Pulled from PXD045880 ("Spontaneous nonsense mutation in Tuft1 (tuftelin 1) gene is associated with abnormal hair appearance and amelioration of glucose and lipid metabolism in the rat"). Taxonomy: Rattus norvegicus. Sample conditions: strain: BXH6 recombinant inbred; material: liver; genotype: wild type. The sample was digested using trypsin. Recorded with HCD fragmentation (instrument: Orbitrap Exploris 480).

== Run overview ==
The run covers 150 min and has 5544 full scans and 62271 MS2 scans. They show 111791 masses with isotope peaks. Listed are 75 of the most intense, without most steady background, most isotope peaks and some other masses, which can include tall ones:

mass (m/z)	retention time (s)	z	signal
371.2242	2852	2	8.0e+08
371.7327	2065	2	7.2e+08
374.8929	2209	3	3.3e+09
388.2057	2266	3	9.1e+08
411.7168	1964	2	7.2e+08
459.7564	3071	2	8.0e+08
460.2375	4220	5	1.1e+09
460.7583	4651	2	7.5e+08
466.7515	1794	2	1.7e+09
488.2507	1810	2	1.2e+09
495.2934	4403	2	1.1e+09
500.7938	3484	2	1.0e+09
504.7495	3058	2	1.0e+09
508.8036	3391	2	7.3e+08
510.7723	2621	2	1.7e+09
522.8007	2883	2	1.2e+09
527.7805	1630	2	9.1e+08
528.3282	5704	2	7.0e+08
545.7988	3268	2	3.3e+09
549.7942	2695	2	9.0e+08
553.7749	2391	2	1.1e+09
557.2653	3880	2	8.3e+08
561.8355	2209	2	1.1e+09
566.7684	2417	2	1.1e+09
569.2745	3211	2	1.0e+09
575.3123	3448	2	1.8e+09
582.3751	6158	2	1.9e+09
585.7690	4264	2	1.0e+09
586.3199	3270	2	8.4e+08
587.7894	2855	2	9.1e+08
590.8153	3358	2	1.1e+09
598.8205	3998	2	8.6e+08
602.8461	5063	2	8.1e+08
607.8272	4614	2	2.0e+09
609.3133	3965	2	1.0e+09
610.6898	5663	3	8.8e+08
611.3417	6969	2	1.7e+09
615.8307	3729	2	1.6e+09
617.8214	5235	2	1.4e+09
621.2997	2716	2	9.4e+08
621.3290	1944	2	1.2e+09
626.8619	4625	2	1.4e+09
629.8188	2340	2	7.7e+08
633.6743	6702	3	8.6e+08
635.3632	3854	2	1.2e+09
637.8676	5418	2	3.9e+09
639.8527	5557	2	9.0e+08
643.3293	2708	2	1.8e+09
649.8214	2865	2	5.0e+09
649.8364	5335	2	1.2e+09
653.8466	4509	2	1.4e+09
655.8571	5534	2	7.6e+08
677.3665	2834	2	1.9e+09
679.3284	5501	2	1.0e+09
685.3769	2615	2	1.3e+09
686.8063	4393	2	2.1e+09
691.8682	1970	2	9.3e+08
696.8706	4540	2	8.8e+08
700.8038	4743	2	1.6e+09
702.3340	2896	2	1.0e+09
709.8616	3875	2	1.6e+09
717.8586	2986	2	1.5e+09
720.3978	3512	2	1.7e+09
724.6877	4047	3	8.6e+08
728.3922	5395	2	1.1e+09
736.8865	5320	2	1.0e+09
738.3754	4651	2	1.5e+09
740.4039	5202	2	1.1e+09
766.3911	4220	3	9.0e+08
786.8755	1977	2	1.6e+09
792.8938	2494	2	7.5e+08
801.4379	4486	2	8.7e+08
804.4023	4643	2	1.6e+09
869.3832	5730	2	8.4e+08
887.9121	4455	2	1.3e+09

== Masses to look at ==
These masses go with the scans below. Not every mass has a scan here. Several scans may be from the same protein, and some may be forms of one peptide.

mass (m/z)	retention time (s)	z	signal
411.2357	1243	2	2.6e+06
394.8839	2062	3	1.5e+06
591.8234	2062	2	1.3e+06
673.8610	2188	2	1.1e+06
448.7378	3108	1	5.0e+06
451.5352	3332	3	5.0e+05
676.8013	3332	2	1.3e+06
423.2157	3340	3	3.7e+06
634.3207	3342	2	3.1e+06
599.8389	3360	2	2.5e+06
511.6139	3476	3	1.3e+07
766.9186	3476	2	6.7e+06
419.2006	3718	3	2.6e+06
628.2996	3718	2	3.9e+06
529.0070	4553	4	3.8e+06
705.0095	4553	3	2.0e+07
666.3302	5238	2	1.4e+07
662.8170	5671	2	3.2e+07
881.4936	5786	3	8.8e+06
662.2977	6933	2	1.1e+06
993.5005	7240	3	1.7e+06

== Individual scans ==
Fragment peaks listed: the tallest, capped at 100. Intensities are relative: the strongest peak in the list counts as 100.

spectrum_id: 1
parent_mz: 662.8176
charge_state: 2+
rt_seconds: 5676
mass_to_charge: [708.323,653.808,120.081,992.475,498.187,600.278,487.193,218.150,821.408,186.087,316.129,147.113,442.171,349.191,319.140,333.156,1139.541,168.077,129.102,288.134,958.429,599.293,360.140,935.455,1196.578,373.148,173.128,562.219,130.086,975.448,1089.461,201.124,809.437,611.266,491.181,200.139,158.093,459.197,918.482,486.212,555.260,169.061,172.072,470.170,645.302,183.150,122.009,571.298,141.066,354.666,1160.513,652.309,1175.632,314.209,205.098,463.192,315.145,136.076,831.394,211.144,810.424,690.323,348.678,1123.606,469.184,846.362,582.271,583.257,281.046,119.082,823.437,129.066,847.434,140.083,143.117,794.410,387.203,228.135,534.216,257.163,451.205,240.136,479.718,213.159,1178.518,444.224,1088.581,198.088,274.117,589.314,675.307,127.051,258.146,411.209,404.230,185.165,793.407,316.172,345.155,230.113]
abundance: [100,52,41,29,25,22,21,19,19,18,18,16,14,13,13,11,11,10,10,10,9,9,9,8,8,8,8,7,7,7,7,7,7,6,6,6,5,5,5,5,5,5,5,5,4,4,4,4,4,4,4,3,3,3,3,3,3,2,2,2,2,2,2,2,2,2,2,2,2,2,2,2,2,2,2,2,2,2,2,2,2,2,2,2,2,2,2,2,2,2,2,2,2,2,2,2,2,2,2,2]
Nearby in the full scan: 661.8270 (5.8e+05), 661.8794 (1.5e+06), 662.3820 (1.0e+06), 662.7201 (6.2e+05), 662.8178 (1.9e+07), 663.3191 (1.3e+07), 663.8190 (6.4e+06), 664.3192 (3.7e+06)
Peaks accounted for: y1 at 147.113 | y2 at 218.150 | y3 at 349.191 | y4 at 498.187 | y5 at 611.266 | y6 at 708.323 | y6++ at 354.666 | y7 at 821.408 | y7++ at 411.209 | y8 at 935.455 | y9 at 992.475 | y10 at 1139.541 | b2 at 186.087 | b3 at 333.156 | b11 at 1178.518 | y1-H2O at 129.102 | y1-NH3 at 130.086 | y2-H2O at 200.139 | y2-NH3 at 201.124 | y9-NH3 at 975.448 | b2-H2O at 168.077 | b2-NH3 at 169.061 | b3-H2O at 315.145 | b3-NH3 at 316.129 | b4-NH3 at 373.148 | b5-H2O at 486.212 | b5-NH3 at 487.193 | b6-H2O at 599.293 | b6-NH3 at 600.278 | b8-H2O at 809.437 | b8-NH3 at 810.424 | b9-H2O at 958.429 | b10-H2O at 1089.461 | b11-H2O at 1160.513 | a2 at 158.093 | precursor-H2O++ at 653.808 | internal-GN at 172.072 | internal-LP-CO at 183.150 | internal-GF at 205.098 | internal-LP at 211.144 | internal-NL at 228.135 | internal-C[Methylthio]M at 281.046 | internal-FGN at 319.140 | internal-PIC[Methylthio] at 360.140 | internal-PIC[Methylthio]M at 491.181 | internal-PIC[Methylthio]MA at 562.219 | Imm-F at 120.081
Suggested sequence: QGFGNLPIC[Methylthio]MAK
Chance of being right: 99%
From: C-1-tetrahydrofolate synthase, cytoplasmic (Mthfd1, P27653)

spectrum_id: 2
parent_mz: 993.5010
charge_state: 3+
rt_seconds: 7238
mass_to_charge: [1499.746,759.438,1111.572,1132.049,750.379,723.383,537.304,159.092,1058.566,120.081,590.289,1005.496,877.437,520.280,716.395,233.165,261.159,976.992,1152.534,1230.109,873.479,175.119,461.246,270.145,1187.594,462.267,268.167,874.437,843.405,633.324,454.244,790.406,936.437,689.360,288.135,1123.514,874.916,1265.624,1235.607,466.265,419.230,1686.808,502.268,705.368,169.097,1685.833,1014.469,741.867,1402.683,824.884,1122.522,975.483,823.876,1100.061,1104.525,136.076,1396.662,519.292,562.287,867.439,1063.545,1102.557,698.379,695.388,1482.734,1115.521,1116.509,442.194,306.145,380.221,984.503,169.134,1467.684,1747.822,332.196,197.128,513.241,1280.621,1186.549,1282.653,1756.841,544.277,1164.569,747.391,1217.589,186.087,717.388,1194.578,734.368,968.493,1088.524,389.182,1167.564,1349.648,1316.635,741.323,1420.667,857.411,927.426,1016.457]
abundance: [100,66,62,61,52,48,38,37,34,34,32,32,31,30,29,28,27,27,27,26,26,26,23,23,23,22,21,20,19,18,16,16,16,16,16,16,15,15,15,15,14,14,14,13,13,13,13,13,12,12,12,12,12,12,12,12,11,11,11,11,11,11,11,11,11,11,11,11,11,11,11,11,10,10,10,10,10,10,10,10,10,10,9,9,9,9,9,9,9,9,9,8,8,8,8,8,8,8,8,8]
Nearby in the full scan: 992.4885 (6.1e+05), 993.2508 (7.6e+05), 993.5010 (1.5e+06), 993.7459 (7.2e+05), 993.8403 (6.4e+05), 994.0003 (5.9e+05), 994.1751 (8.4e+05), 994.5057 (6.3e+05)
Peaks accounted for: y1 at 175.119 | y4 at 461.246 | y5 at 590.289 | y6 at 689.360 | y7 at 790.406 | y8 at 877.437 | y9 at 1005.496 | y10 at 1152.534 | y11 at 1265.624 | y12 at 1396.662 | y13 at 1467.684 | y22++ at 1132.049 | y24++ at 1230.109 | y25++ at 1280.621 | b3 at 306.145 | b4 at 419.230 | b5 at 520.280 | b7 at 716.395 | b3-H2O at 288.135 | b5-H2O at 502.268 | b7-H2O at 698.379 | Imm-F at 120.081
Suggested sequence: ASFITPVPGGVGPMTVAMLM[Oxidation]QSTVESAQR
Chance of being right: 99%
From: C-1-tetrahydrofolate synthase, cytoplasmic (Mthfd1, P27653)

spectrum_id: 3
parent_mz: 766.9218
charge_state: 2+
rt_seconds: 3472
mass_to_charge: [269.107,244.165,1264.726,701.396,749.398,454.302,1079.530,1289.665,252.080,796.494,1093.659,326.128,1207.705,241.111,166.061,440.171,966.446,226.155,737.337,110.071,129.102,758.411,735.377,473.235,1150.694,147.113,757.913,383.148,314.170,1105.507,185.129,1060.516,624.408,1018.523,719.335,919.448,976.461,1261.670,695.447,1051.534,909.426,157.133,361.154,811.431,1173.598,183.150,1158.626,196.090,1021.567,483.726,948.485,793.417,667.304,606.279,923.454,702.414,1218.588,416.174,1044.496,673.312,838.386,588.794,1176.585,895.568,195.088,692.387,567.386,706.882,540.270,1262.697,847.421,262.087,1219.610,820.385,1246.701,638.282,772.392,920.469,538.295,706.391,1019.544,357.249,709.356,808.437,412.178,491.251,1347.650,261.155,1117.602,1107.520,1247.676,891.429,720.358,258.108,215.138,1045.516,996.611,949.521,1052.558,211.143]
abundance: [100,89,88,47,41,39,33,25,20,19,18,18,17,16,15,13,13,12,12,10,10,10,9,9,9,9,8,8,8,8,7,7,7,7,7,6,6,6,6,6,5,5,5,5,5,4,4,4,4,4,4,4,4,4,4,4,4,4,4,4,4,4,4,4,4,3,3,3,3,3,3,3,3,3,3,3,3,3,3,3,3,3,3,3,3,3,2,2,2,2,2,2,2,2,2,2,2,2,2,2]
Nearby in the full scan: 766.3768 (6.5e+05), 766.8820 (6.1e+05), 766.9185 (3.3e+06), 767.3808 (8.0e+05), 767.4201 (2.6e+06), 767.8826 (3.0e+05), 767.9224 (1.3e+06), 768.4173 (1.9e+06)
Peaks accounted for: y1 at 147.113 | y2 at 244.165 | y3 at 357.249 | y4 at 454.302 | y5 at 567.386 | y6 at 624.408 | y7 at 695.447 | y8 at 796.494 | y9 at 895.568 | y10 at 996.611 | y11 at 1093.659 | y12 at 1150.694 | y13 at 1207.705 | y14 at 1264.726 | y15++ at 701.396 | b2 at 269.107 | b3 at 326.128 | b4 at 383.148 | b5 at 440.171 | b8 at 737.337 | b9 at 838.386 | b10 at 909.426 | b11 at 966.446 | b11++ at 483.726 | b12 at 1079.530 | b12++ at 540.270 | b13 at 1176.585 | b13++ at 588.794 | b14 at 1289.665 | y1-H2O at 129.102 | y2-H2O at 226.155 | y15-H2O++ at 692.387 | b8-H2O at 719.335 | b9-H2O at 820.385 | a2 at 241.111 | a5 at 412.178 | a12 at 1051.534 | a14 at 1261.670 | precursor-H2O++ at 757.913 | internal-LP-CO at 183.150 | internal-HG at 195.088 | internal-LP at 211.143 | Imm-H at 110.071 | precursor-H2O++ isotope at 758.411
Suggested sequence: MHGGGPTVTAGLPLPK
Chance of being right: 99%
From: C-1-tetrahydrofolate synthase, cytoplasmic (Mthfd1, P27653)
Apparently also in the isolation window: TGQEVVFVAEPDNK [z=2] - y2 at 261.155 | b4 at 416.174 | y4 at 473.235 | y6 at 673.312 | y8 at 919.448 | y9 at 1018.523

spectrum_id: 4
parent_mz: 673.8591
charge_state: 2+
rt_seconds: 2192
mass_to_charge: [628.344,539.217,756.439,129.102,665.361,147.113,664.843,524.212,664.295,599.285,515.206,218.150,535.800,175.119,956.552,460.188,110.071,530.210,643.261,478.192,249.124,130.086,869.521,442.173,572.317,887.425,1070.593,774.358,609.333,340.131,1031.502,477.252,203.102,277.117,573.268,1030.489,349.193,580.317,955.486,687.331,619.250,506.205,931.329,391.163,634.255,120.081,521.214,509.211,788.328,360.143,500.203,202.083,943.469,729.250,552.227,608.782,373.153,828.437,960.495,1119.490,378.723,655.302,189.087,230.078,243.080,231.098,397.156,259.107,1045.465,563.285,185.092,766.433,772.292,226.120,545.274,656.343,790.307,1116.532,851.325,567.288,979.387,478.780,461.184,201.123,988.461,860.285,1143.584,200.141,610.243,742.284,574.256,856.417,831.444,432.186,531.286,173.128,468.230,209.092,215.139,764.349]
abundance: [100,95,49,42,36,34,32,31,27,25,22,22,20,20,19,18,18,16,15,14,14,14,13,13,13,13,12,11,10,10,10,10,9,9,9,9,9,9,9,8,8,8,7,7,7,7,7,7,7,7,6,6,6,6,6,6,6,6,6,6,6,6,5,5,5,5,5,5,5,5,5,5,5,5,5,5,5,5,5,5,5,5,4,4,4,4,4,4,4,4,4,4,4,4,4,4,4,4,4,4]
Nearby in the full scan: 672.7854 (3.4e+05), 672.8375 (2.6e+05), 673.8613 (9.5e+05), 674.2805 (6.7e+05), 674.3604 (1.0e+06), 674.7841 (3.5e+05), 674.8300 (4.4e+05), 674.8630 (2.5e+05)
Peaks accounted for: y1 at 175.119 | y5 at 531.286 | y6 at 628.344 | y7 at 756.439 | y7++ at 378.723 | y8 at 869.521 | y9 at 956.552 | y9++ at 478.780 | y10 at 1070.593 | y10++ at 535.800 | y11++ at 609.333 | b2 at 277.117 | b3 at 391.163 | b4 at 478.192 | b2-H2O at 259.107 | b3-H2O at 373.153 | b4-H2O at 460.188 | b5-H2O at 573.268 | b5-NH3 at 574.256 | b8-NH3 at 856.417 | a2 at 249.124 | precursor-H2O++ at 664.843 | internal-PGA at 226.120 | Imm-F at 120.081
Suggested sequence: EFNSIKPGAVER
Chance of being right: 99%
From: APOBEC1 complementation factor (A1cf, Q923K9)

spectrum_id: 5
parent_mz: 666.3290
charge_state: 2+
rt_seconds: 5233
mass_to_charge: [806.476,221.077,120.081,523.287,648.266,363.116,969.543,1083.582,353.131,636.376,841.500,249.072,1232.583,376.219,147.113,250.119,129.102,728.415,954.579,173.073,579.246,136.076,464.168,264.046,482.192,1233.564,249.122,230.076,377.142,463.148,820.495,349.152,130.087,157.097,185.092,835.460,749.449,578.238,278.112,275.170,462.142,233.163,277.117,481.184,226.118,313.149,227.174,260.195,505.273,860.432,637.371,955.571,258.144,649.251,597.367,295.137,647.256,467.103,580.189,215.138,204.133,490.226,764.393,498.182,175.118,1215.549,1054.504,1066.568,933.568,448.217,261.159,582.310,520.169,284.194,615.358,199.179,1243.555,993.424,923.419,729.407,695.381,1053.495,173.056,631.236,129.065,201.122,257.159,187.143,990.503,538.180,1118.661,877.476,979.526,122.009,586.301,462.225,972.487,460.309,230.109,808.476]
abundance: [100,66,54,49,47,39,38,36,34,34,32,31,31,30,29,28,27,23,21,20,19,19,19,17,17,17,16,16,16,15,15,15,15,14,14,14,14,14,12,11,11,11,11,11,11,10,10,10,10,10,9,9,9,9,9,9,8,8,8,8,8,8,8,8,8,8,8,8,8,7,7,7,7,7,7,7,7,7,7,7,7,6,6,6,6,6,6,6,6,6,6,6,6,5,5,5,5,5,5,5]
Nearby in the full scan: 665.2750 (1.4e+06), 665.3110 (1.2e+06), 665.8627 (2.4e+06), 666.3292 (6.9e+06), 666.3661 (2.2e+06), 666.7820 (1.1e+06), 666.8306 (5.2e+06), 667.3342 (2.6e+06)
Peaks accounted for: y1 at 147.113 | y2 at 275.170 | y3 at 376.219 | y4 at 523.287 | y5 at 636.376 | y6 at 749.449 | y7 at 806.476 | y8 at 969.543 | y9 at 1083.582 | y10 at 1232.583 | b2 at 249.072 | b3 at 363.116 | y1-H2O at 129.102 | y1-NH3 at 130.087 | y2-H2O at 257.159 | y2-NH3 at 258.144 | y4-H2O at 505.273 | y10-NH3 at 1215.549 | a2 at 221.077 | internal-LI-CO at 199.179 | internal-LI at 227.174 | internal-IF-CO at 233.163 | internal-FT at 249.122 | internal-NY-CO at 250.119 | internal-IF at 261.159 | internal-C[Methylthio]N at 264.046 | internal-NY at 278.112 | internal-GLI at 284.194 | internal-NYGL at 448.217 | Imm-F at 120.081 | Imm-Y at 136.076
Suggested sequence: VC[Methylthio]NYGLIFTQK
Chance of being right: 99%
From: Non-selective voltage-gated ion channel VDAC3 (Vdac3, Q9R1Z0)

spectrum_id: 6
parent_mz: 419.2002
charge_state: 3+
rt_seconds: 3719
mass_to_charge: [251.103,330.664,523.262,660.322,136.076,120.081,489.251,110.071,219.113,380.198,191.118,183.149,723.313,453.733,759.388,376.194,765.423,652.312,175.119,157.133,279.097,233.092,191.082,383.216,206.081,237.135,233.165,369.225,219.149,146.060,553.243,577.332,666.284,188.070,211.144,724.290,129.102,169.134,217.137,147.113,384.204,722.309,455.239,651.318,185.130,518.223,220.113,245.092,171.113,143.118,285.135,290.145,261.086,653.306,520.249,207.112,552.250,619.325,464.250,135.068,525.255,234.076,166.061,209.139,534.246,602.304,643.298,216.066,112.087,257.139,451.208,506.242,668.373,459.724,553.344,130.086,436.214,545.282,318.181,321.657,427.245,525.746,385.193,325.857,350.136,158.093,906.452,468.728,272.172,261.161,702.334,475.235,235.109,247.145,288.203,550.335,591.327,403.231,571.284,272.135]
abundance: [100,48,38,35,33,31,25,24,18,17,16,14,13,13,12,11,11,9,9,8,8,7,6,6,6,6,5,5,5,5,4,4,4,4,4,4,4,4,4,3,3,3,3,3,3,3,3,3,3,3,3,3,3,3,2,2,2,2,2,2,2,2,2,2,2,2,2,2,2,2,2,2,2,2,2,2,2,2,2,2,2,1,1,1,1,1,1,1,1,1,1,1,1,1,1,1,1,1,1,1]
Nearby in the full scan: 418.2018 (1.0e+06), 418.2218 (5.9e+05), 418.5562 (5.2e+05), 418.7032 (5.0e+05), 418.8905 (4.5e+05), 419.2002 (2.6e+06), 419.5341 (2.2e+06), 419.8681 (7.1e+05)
Peaks accounted for: y1 at 175.119 | y3 at 376.194 | y4 at 523.262 | y5 at 660.322 | y5++ at 330.664 | y6 at 759.388 | y6++ at 380.198 | y7 at 906.452 | y7++ at 453.733 | y8++ at 489.251 | b2 at 279.097 | b3 at 350.136 | y1-NH3 at 158.093 | y2-NH3 at 272.135 | y5-NH3 at 643.298 | y5-H2O++ at 321.657 | b2-H2O at 261.086 | a2 at 251.103 | internal-AF-CO at 191.118 | internal-YA-CO at 207.112 | internal-VH-CO at 209.139 | internal-AF at 219.113 | internal-FV-CO at 219.149 | internal-YA at 235.109 | internal-VH at 237.135 | internal-FV at 247.145 | internal-HF-CO at 257.139 | internal-HF at 285.135 | internal-FVH at 384.204 | internal-AFVH at 455.239 | Imm-H at 110.071 | Imm-R-NH3 at 112.087 | Imm-F at 120.081 | Imm-Y at 136.076
Suggested sequence: DYAFVHFSNR
Chance of being right: 99%
From: APOBEC1 complementation factor (A1cf, Q923K9)
Apparently also in the isolation window: IGFC[Methylthio]PPR [z=2] - b2 at 171.113 | y2 at 272.172 | b3 at 318.181 | y3 at 369.225 | y4 at 518.223 | y6 at 722.309

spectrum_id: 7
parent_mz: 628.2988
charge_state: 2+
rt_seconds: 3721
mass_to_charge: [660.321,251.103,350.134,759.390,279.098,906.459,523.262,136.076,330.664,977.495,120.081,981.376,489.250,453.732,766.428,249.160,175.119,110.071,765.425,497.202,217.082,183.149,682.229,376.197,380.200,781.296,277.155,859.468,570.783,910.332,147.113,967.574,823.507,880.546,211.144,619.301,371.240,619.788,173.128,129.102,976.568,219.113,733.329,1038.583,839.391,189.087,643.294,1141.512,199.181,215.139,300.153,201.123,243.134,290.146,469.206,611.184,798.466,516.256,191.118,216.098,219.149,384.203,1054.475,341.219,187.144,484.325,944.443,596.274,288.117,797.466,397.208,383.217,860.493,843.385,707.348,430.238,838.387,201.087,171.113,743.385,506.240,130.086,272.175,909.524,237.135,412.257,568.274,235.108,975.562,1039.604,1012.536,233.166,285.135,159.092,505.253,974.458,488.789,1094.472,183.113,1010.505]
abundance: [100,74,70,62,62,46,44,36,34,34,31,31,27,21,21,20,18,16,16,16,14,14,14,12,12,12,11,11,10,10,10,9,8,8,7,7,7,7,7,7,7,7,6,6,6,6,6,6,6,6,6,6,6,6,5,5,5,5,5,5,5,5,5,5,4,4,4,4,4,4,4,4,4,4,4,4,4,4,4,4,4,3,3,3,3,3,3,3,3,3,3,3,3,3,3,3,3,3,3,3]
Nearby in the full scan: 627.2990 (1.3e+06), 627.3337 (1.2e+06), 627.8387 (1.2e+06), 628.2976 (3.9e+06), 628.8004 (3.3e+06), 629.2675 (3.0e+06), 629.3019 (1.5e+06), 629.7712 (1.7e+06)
The same neutral mass as scan 6, at another charge and at about the same time. The peaks in common include scan 6's y4, y5, y5++, y6, y6++, y7, y7++ and y8++.
Peaks accounted for: y1 at 175.119 | y3 at 376.197 | y4 at 523.262 | y5 at 660.321 | y5++ at 330.664 | y6 at 759.390 | y6++ at 380.200 | y7 at 906.459 | y7++ at 453.732 | y8 at 977.495 | y8++ at 489.250 | y9++ at 570.783 | b2 at 279.098 | b3 at 350.134 | b4 at 497.202 | b5 at 596.274 | b6 at 733.329 | y4-H2O at 505.253 | y4-NH3 at 506.240 | y5-NH3 at 643.294 | a2 at 251.103 | a4 at 469.206 | a5 at 568.274 | precursor-NH3++ at 619.788 | internal-AF-CO at 191.118 | internal-AF at 219.113 | internal-YA at 235.108 | internal-VH at 237.135 | internal-HF at 285.135 | internal-FVH at 384.203 | Imm-H at 110.071 | Imm-F at 120.081 | Imm-Y at 136.076
Suggested sequence: DYAFVHFSNR
Chance of being right: 99%
From: APOBEC1 complementation factor (A1cf, Q923K9)

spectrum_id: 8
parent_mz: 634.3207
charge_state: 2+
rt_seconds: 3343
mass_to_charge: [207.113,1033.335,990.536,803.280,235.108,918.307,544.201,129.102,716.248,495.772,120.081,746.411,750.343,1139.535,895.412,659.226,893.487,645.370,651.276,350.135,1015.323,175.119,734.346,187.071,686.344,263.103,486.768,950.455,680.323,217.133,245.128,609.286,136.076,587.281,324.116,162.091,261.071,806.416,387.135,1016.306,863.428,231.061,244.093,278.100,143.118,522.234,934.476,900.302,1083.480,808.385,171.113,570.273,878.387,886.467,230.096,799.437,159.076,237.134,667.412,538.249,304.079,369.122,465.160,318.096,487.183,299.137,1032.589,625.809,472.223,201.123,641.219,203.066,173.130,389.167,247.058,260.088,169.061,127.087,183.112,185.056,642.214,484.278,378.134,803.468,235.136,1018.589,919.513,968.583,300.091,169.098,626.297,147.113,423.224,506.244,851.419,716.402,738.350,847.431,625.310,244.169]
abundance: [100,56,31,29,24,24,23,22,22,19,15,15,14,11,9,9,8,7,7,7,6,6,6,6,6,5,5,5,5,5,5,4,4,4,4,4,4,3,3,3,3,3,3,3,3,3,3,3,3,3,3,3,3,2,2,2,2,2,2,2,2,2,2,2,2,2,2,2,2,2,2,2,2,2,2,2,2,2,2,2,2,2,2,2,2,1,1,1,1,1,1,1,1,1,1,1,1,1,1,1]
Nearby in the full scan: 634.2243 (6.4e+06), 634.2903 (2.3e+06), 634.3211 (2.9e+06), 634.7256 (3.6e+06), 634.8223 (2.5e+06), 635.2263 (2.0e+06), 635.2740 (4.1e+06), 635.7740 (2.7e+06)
Peaks accounted for: y1 at 175.119 | y6 at 645.370 | y7 at 746.411 | y8 at 893.487 | y9 at 990.536 | y9++ at 495.772 | y10 at 1139.535 | y10++ at 570.273 | b2 at 278.100 | y9-H2O++ at 486.768 | b2-H2O at 260.088 | b2-NH3 at 261.071 | precursor-H2O++ at 625.310 | precursor-NH3++ at 625.809 | Imm-F at 120.081
Suggested sequence: KC[Methylthio]PFTGNVSIR
Chance of being right: 99%
From: Small ribosomal subunit protein uS17 (Rps11, P62282)
Apparently also in the isolation window: GEGMSQAATIC[Methylthio]R [z=2] - b2 at 187.071 | b3 at 244.093 | y2 at 324.116 | y4 at 538.249 | y5 at 609.286 | y6 at 680.323 | y7 at 808.385 | y8 at 895.412 | y10 at 1083.480

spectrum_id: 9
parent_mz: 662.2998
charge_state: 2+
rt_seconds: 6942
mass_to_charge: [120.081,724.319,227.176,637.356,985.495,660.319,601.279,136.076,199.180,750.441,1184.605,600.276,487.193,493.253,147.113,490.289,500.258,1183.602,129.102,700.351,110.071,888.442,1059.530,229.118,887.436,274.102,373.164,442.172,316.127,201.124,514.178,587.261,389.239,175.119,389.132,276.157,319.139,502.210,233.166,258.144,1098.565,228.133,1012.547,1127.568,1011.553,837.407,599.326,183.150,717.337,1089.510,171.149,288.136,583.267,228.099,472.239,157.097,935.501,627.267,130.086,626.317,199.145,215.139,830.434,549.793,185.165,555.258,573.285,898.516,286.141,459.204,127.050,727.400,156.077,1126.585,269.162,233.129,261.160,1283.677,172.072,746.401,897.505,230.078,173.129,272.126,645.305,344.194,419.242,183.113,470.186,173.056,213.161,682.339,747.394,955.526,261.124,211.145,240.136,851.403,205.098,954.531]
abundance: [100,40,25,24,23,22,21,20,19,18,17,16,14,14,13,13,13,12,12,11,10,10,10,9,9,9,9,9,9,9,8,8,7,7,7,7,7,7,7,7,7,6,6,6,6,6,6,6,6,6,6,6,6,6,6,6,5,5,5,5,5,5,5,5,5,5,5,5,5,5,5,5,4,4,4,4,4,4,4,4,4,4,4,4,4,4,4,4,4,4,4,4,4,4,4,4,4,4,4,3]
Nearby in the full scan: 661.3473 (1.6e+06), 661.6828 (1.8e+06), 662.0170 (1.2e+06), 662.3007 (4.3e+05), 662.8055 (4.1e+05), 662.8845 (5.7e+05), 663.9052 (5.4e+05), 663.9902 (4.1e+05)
Peaks accounted for: y1 at 147.113 | y4 at 514.178 | y5 at 627.267 | y6 at 724.319 | y7 at 837.407 | b3 at 316.127 | b5 at 487.193 | b6 at 600.276 | y1-H2O at 129.102 | y1-NH3 at 130.086 | y2-NH3 at 201.124 | y6-CH4SO at 660.319 | a3 at 288.136 | internal-FGN at 319.139 | Imm-F at 120.081
Suggested sequence: [Gln->pyro-Glu]-QGFGNLPIC[Methylthio]M[Oxidation]AK
Chance of being right: 99%
From: C-1-tetrahydrofolate synthase, cytoplasmic (Mthfd1, P27653)
Apparently also in the isolation window: LDSGEVVVGDGGFLFTLEK [z=3] - b2 at 229.118 | y2 at 276.157 | y3 at 389.239 | y4 at 490.289 | b6 at 601.279 | y5 at 637.356 | b7 at 700.351 | y6 at 750.441 | y7 at 897.505 | y8 at 954.531 | y9 at 1011.553 | y11 at 1183.602

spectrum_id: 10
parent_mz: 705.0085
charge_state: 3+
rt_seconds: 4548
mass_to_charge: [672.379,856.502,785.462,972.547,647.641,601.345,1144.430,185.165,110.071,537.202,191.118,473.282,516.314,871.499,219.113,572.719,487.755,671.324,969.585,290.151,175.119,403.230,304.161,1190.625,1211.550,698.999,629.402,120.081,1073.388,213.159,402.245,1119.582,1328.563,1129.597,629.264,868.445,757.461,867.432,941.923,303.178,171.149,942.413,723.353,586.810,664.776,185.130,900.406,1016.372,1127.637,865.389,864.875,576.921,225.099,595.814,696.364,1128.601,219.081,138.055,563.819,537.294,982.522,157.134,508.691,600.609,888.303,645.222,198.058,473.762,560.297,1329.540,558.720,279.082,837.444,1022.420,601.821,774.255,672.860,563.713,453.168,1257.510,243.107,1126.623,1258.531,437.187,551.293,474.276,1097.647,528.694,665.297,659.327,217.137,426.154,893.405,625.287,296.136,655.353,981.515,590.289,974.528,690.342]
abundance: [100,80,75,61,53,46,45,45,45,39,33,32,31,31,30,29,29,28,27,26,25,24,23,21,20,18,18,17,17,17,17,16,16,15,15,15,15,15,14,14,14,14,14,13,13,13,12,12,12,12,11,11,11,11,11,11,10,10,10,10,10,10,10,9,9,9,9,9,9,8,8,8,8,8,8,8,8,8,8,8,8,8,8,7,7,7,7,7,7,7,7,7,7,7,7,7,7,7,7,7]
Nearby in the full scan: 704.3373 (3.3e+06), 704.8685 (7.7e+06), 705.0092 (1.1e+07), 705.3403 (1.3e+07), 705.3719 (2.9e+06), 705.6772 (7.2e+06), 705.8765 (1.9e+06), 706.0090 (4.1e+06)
Peaks accounted for: y1 at 175.119 | y2 at 303.178 | y3 at 402.245 | y4 at 473.282 | y5 at 601.345 | y6 at 672.379 | y7 at 785.462 | y8 at 856.502 | y9 at 969.585 | y11 at 1097.647 | y19++ at 982.522 | b5 at 645.222 | b8 at 888.303 | b9 at 1016.372 | b9++ at 508.691 | b10 at 1073.388 | b10++ at 537.202 | b11 at 1144.430 | b11++ at 572.719 | b12 at 1257.510 | b12++ at 629.264 | b13 at 1328.563 | b13++ at 664.776 | y6-NH3 at 655.353 | b10-NH3++ at 528.694 | b11-H2O++ at 563.713 | precursor-H2O+++ at 698.999 | internal-AL-CO at 157.134 | internal-AL at 185.130 | internal-GGQ at 243.107 | Imm-H at 110.071
Suggested sequence: C[Methylthio]THWAEGGQGALALAQAVQR
Chance of being right: 99%
From: C-1-tetrahydrofolate synthase, cytoplasmic (Mthfd1, P27653)
Apparently also in the isolation window: AFAM[Oxidation]TNQILVER [z=2] - b2 at 219.113 | b3 at 290.151 | y2 at 304.161 | y3 at 403.230 | b4 at 437.187 | y4 at 516.314 | y5 at 629.402 | y6 at 757.461 | y7 at 871.499 | y8 at 972.547 | y9 at 1119.582 | y10 at 1190.625

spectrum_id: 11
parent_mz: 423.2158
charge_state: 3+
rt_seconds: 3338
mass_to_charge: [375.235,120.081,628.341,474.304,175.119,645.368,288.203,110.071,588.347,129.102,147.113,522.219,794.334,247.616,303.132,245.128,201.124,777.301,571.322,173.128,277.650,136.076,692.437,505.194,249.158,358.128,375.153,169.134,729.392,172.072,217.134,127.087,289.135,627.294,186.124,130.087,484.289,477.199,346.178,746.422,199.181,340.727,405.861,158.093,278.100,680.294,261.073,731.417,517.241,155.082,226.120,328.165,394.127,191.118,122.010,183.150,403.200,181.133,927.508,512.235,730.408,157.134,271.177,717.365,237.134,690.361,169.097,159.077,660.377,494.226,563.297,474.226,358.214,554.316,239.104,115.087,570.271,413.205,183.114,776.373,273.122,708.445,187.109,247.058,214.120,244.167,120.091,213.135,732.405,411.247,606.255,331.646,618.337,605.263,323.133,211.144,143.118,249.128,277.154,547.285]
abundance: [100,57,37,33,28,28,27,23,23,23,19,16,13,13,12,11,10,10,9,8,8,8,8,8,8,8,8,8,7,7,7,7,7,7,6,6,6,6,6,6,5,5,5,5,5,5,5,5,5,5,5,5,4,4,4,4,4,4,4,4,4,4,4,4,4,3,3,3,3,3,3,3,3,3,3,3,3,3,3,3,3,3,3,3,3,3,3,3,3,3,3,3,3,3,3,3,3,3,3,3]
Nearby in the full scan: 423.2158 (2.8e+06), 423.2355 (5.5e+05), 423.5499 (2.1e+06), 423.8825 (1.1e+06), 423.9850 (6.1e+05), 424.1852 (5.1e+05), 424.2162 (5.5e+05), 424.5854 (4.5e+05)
The same neutral mass as scan 8, at another charge and at about the same time. Shared peaks include scan 8's b2, y1, y6, y7 and y10++.
Peaks accounted for: y1 at 175.119 | y2 at 288.203 | y3 at 375.235 | y4 at 474.304 | y5 at 588.347 | y6 at 645.368 | y7 at 746.422 | y10++ at 570.271 | b2 at 278.100 | b3 at 375.153 | b4 at 522.219 | b6 at 680.294 | b7 at 794.334 | y1-NH3 at 158.093 | y2-NH3 at 271.177 | y3-NH3 at 358.214 | y5-NH3 at 571.322 | y6-NH3 at 628.341 | y7-NH3 at 729.392 | b2-NH3 at 261.073 | b3-NH3 at 358.128 | b4-NH3 at 505.194 | b5-H2O at 605.263 | b5-H2O++ at 303.132 | b6-H2O++ at 331.646 | b7-NH3 at 777.301 | a4 at 494.226 | internal-TG at 159.077 | internal-VS-H2O at 169.097 | internal-GN at 172.072 | internal-SI-CO at 173.128 | internal-SI-H2O at 183.114 | internal-NV-CO at 186.124 | internal-VS at 187.109 | internal-SI at 201.124 | internal-NV at 214.120 | internal-PF-CO at 217.134 | internal-PF at 245.128 | internal-C[Methylthio]P at 247.058 | internal-TGN at 273.122 | internal-PFT-H2O at 328.165 | internal-PFT at 346.178 | internal-C[Methylthio]PF at 394.127 | internal-PFTG at 403.200 | internal-PFTGN at 517.241 | Imm-F at 120.081
Suggested sequence: KC[Methylthio]PFTGNVSIR
Chance of being right: 99%
From: Small ribosomal subunit protein uS17 (Rps11, P62282)

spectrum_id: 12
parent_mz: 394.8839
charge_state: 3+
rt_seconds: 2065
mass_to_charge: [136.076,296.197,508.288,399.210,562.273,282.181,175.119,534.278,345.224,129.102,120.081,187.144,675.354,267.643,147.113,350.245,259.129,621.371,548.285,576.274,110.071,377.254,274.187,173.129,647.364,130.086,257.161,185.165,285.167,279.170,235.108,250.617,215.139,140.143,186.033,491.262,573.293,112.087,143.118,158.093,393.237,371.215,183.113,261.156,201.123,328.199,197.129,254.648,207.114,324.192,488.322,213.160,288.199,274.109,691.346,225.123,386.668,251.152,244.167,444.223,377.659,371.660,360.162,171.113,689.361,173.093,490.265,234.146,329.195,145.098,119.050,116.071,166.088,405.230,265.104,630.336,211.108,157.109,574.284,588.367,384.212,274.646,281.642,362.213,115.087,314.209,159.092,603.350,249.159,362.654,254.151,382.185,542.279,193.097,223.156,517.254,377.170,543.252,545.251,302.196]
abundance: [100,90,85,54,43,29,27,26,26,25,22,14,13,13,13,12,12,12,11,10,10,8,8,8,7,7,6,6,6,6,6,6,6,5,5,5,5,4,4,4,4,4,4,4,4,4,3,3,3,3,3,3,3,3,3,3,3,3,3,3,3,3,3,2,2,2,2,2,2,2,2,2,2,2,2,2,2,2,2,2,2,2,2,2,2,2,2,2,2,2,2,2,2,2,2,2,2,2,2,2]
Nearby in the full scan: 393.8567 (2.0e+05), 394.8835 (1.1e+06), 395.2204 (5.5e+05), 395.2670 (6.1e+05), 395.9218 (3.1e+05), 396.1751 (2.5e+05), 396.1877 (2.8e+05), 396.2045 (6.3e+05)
Peaks accounted for: y1 at 175.119 | y2 at 274.187 | y3 at 345.224 | y4 at 508.288 | y4++ at 254.648 | y5 at 621.371 | b2 at 285.167 | b3 at 399.210 | b4 at 562.273 | b4++ at 281.642 | b5 at 675.354 | y1-H2O at 157.109 | y1-NH3 at 158.093 | y2-NH3 at 257.161 | y3-NH3 at 328.199 | y4-NH3 at 491.262 | y6-NH3++ at 384.212 | b3-NH3 at 382.185 | b4-NH3 at 545.251 | a3 at 371.215 | a4 at 534.278 | a5 at 647.364 | internal-AV-CO at 143.118 | internal-AV at 171.113 | internal-YA-CO at 207.114 | internal-YA at 235.108 | Imm-R-NH3 at 112.087 | Imm-Y at 136.076
Suggested sequence: RQNYLYAVR
Chance of being right: 99%
From: NADH dehydrogenase [ubiquinone] 1 subunit C2 (Ndufc2, A6I691)

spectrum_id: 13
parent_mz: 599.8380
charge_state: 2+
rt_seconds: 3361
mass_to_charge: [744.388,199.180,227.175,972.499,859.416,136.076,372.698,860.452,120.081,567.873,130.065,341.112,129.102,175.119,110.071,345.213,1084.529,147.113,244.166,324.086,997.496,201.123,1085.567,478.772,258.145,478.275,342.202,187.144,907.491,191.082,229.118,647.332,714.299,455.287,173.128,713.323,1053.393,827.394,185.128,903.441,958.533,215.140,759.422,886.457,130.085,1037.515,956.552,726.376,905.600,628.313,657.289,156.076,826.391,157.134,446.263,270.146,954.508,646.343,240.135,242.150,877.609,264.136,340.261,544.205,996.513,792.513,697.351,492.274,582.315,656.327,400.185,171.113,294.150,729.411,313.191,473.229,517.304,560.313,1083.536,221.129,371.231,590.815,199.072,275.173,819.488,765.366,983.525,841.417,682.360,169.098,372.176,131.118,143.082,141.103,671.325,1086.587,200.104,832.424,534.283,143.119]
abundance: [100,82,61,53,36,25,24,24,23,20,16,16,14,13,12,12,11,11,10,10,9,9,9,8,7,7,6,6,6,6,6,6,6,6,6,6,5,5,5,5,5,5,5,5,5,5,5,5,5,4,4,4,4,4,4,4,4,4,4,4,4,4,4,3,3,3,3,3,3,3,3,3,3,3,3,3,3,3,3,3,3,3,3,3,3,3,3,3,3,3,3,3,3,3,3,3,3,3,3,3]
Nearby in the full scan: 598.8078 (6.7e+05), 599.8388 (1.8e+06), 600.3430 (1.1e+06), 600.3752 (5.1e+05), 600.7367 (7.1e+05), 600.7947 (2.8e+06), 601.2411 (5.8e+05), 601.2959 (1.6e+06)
Peaks accounted for: y1 at 147.113 | y3 at 345.213 | y4 at 446.263 | y6 at 647.332 | y7 at 744.388 | y7++ at 372.698 | y8 at 859.416 | y9 at 972.499 | b2 at 227.175 | b3 at 340.261 | b4 at 455.287 | y1-H2O at 129.102 | y1-NH3 at 130.085 | y7-H2O at 726.376 | a2 at 199.180 | internal-LD-CO at 201.123 | internal-LD at 229.118 | internal-LLD at 342.202 | internal-PSNT at 400.185
Suggested sequence: LLLDPSNTPTK
Chance of being right: 99%
From: Ragulator complex protein LAMTOR1 (Lamtor1, Q6P791)

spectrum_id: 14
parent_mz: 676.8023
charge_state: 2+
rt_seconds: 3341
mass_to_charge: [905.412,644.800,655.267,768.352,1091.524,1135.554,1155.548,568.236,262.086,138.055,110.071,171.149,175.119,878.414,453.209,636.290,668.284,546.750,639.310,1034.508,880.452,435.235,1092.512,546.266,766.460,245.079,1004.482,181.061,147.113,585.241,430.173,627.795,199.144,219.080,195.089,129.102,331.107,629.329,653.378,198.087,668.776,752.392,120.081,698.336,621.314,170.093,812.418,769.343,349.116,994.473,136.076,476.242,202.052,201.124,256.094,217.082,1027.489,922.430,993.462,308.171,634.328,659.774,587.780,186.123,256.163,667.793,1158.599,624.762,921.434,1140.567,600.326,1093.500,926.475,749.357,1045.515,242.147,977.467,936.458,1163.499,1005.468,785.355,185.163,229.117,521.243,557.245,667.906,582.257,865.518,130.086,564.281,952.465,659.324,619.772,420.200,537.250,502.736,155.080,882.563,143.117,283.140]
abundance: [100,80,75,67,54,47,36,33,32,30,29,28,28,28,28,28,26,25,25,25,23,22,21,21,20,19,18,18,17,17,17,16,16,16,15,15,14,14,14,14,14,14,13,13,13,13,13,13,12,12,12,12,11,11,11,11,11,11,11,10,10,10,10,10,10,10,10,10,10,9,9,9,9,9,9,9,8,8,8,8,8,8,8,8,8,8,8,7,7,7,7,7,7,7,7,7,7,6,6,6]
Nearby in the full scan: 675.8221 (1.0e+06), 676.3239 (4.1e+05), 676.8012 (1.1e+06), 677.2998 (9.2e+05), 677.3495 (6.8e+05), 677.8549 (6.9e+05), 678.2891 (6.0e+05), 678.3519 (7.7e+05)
Peaks accounted for: y1 at 175.119 | y4 at 568.236 | y5 at 655.267 | y6 at 768.352 | y7 at 905.412 | y7++ at 453.209 | y8 at 1004.482 | y8++ at 502.736 | y9 at 1091.524 | y9++ at 546.266 | y10++ at 619.772 | b2 at 262.086 | b3 at 349.116 | b5 at 585.241 | b6 at 698.336 | b7 at 785.355 | y9-H2O++ at 537.250 | y10-CH4SO++ at 587.780 | b2-CH4SO at 198.087 | b3-H2O at 331.107 | b4-H2O at 430.173 | b5-CH4SO at 521.243 | b6-CH4SO at 634.328 | precursor-CH4SO++ at 644.800 | precursor-H2O++ at 667.793 | precursor-NH3++ at 668.284 | internal-HLSP at 435.235 | Imm-H at 110.071 | Imm-F at 120.081
Suggested sequence: NM[Oxidation]SVHLSPC[Methylthio]FR
Chance of being right: 99%
From: Small ribosomal subunit protein uS17 (Rps11, P62282)

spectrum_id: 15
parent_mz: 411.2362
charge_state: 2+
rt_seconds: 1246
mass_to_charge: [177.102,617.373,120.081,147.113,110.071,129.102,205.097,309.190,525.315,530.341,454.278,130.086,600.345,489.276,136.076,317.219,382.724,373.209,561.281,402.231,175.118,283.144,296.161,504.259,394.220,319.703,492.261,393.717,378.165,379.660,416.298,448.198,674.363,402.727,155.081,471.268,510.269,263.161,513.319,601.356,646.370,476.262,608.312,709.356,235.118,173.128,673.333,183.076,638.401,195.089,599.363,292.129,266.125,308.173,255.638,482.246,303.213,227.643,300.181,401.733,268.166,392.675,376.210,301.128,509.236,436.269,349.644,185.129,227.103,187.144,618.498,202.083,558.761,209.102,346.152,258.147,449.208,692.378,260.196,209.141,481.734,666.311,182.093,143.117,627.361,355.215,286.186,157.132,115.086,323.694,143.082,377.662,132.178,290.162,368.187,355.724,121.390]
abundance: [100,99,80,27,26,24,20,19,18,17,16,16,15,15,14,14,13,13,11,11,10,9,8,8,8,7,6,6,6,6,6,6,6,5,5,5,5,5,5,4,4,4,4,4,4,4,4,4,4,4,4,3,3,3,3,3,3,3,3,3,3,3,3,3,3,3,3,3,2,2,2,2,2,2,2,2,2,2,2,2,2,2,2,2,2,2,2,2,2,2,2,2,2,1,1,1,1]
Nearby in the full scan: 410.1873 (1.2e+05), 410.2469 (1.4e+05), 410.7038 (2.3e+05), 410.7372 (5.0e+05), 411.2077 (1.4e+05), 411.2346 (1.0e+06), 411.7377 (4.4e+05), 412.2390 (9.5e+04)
Peaks accounted for: y1 at 147.113 | y2 at 303.213 | y3 at 416.298 | y4 at 530.341 | y5 at 617.373 | y5++ at 309.190 | y6++ at 382.724 | b2 at 205.097 | b3 at 292.129 | y1-H2O at 129.102 | y1-NH3 at 130.086 | y2-NH3 at 286.186 | y4-NH3 at 513.319 | y5-H2O at 599.363 | y5-NH3 at 600.345 | y5-H2O++ at 300.181 | a2 at 177.102 | precursor-H2O++ at 402.231 | internal-SN at 202.083 | internal-SNLR at 471.268 | Imm-F at 120.081
Suggested sequence: GFSNLRK
Chance of being right: 99%
From: C-1-tetrahydrofolate synthase, cytoplasmic (Mthfd1, P27653)

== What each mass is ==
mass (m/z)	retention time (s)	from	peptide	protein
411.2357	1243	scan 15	GFSNLRK	Mthfd1
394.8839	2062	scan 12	RQNYLYAVR	Ndufc2
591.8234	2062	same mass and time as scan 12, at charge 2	RQNYLYAVR	Ndufc2
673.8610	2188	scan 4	EFNSIKPGAVER	A1cf
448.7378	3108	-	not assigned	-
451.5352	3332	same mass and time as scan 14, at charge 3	NM[Oxidation]SVHLSPC[Methylthio]FR	Rps11
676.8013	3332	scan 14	NM[Oxidation]SVHLSPC[Methylthio]FR	Rps11
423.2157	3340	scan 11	KC[Methylthio]PFTGNVSIR	Rps11
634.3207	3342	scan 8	KC[Methylthio]PFTGNVSIR	Rps11
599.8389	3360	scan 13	LLLDPSNTPTK	Lamtor1
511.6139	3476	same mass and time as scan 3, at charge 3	MHGGGPTVTAGLPLPK	Mthfd1
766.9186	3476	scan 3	MHGGGPTVTAGLPLPK	Mthfd1
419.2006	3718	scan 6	DYAFVHFSNR	A1cf
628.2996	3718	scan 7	DYAFVHFSNR	A1cf
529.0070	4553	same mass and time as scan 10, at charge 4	C[Methylthio]THWAEGGQGALALAQAVQR	Mthfd1
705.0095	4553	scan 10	C[Methylthio]THWAEGGQGALALAQAVQR	Mthfd1
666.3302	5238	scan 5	VC[Methylthio]NYGLIFTQK	Vdac3
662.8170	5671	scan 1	QGFGNLPIC[Methylthio]MAK	Mthfd1
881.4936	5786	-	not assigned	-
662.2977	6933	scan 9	[Gln->pyro-Glu]-QGFGNLPIC[Methylthio]M[Oxidation]AK	Mthfd1
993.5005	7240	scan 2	ASFITPVPGGVGPMTVAMLM[Oxidation]QSTVESAQR	Mthfd1

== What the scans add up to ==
- Scans 1, 2, 3, 9, 10 and 15: 5 peptides of C-1-tetrahydrofolate synthase, cytoplasmic (Mthfd1, P27653). These scans cover residues 265-293, 706-721, 734-740, 785-804 and 855-866 of its 935 residues.
- Scans 4, 6 and 7: 2 peptides of APOBEC1 complementation factor (A1cf, Q923K9). These scans cover residues 250-261 and 267-276 of its 594 residues.
- Scans 8, 11 and 14: 2 peptides of Small ribosomal subunit protein uS17 (Rps11, P62282). These scans cover residues 59-69 and 108-118 of its 158 residues.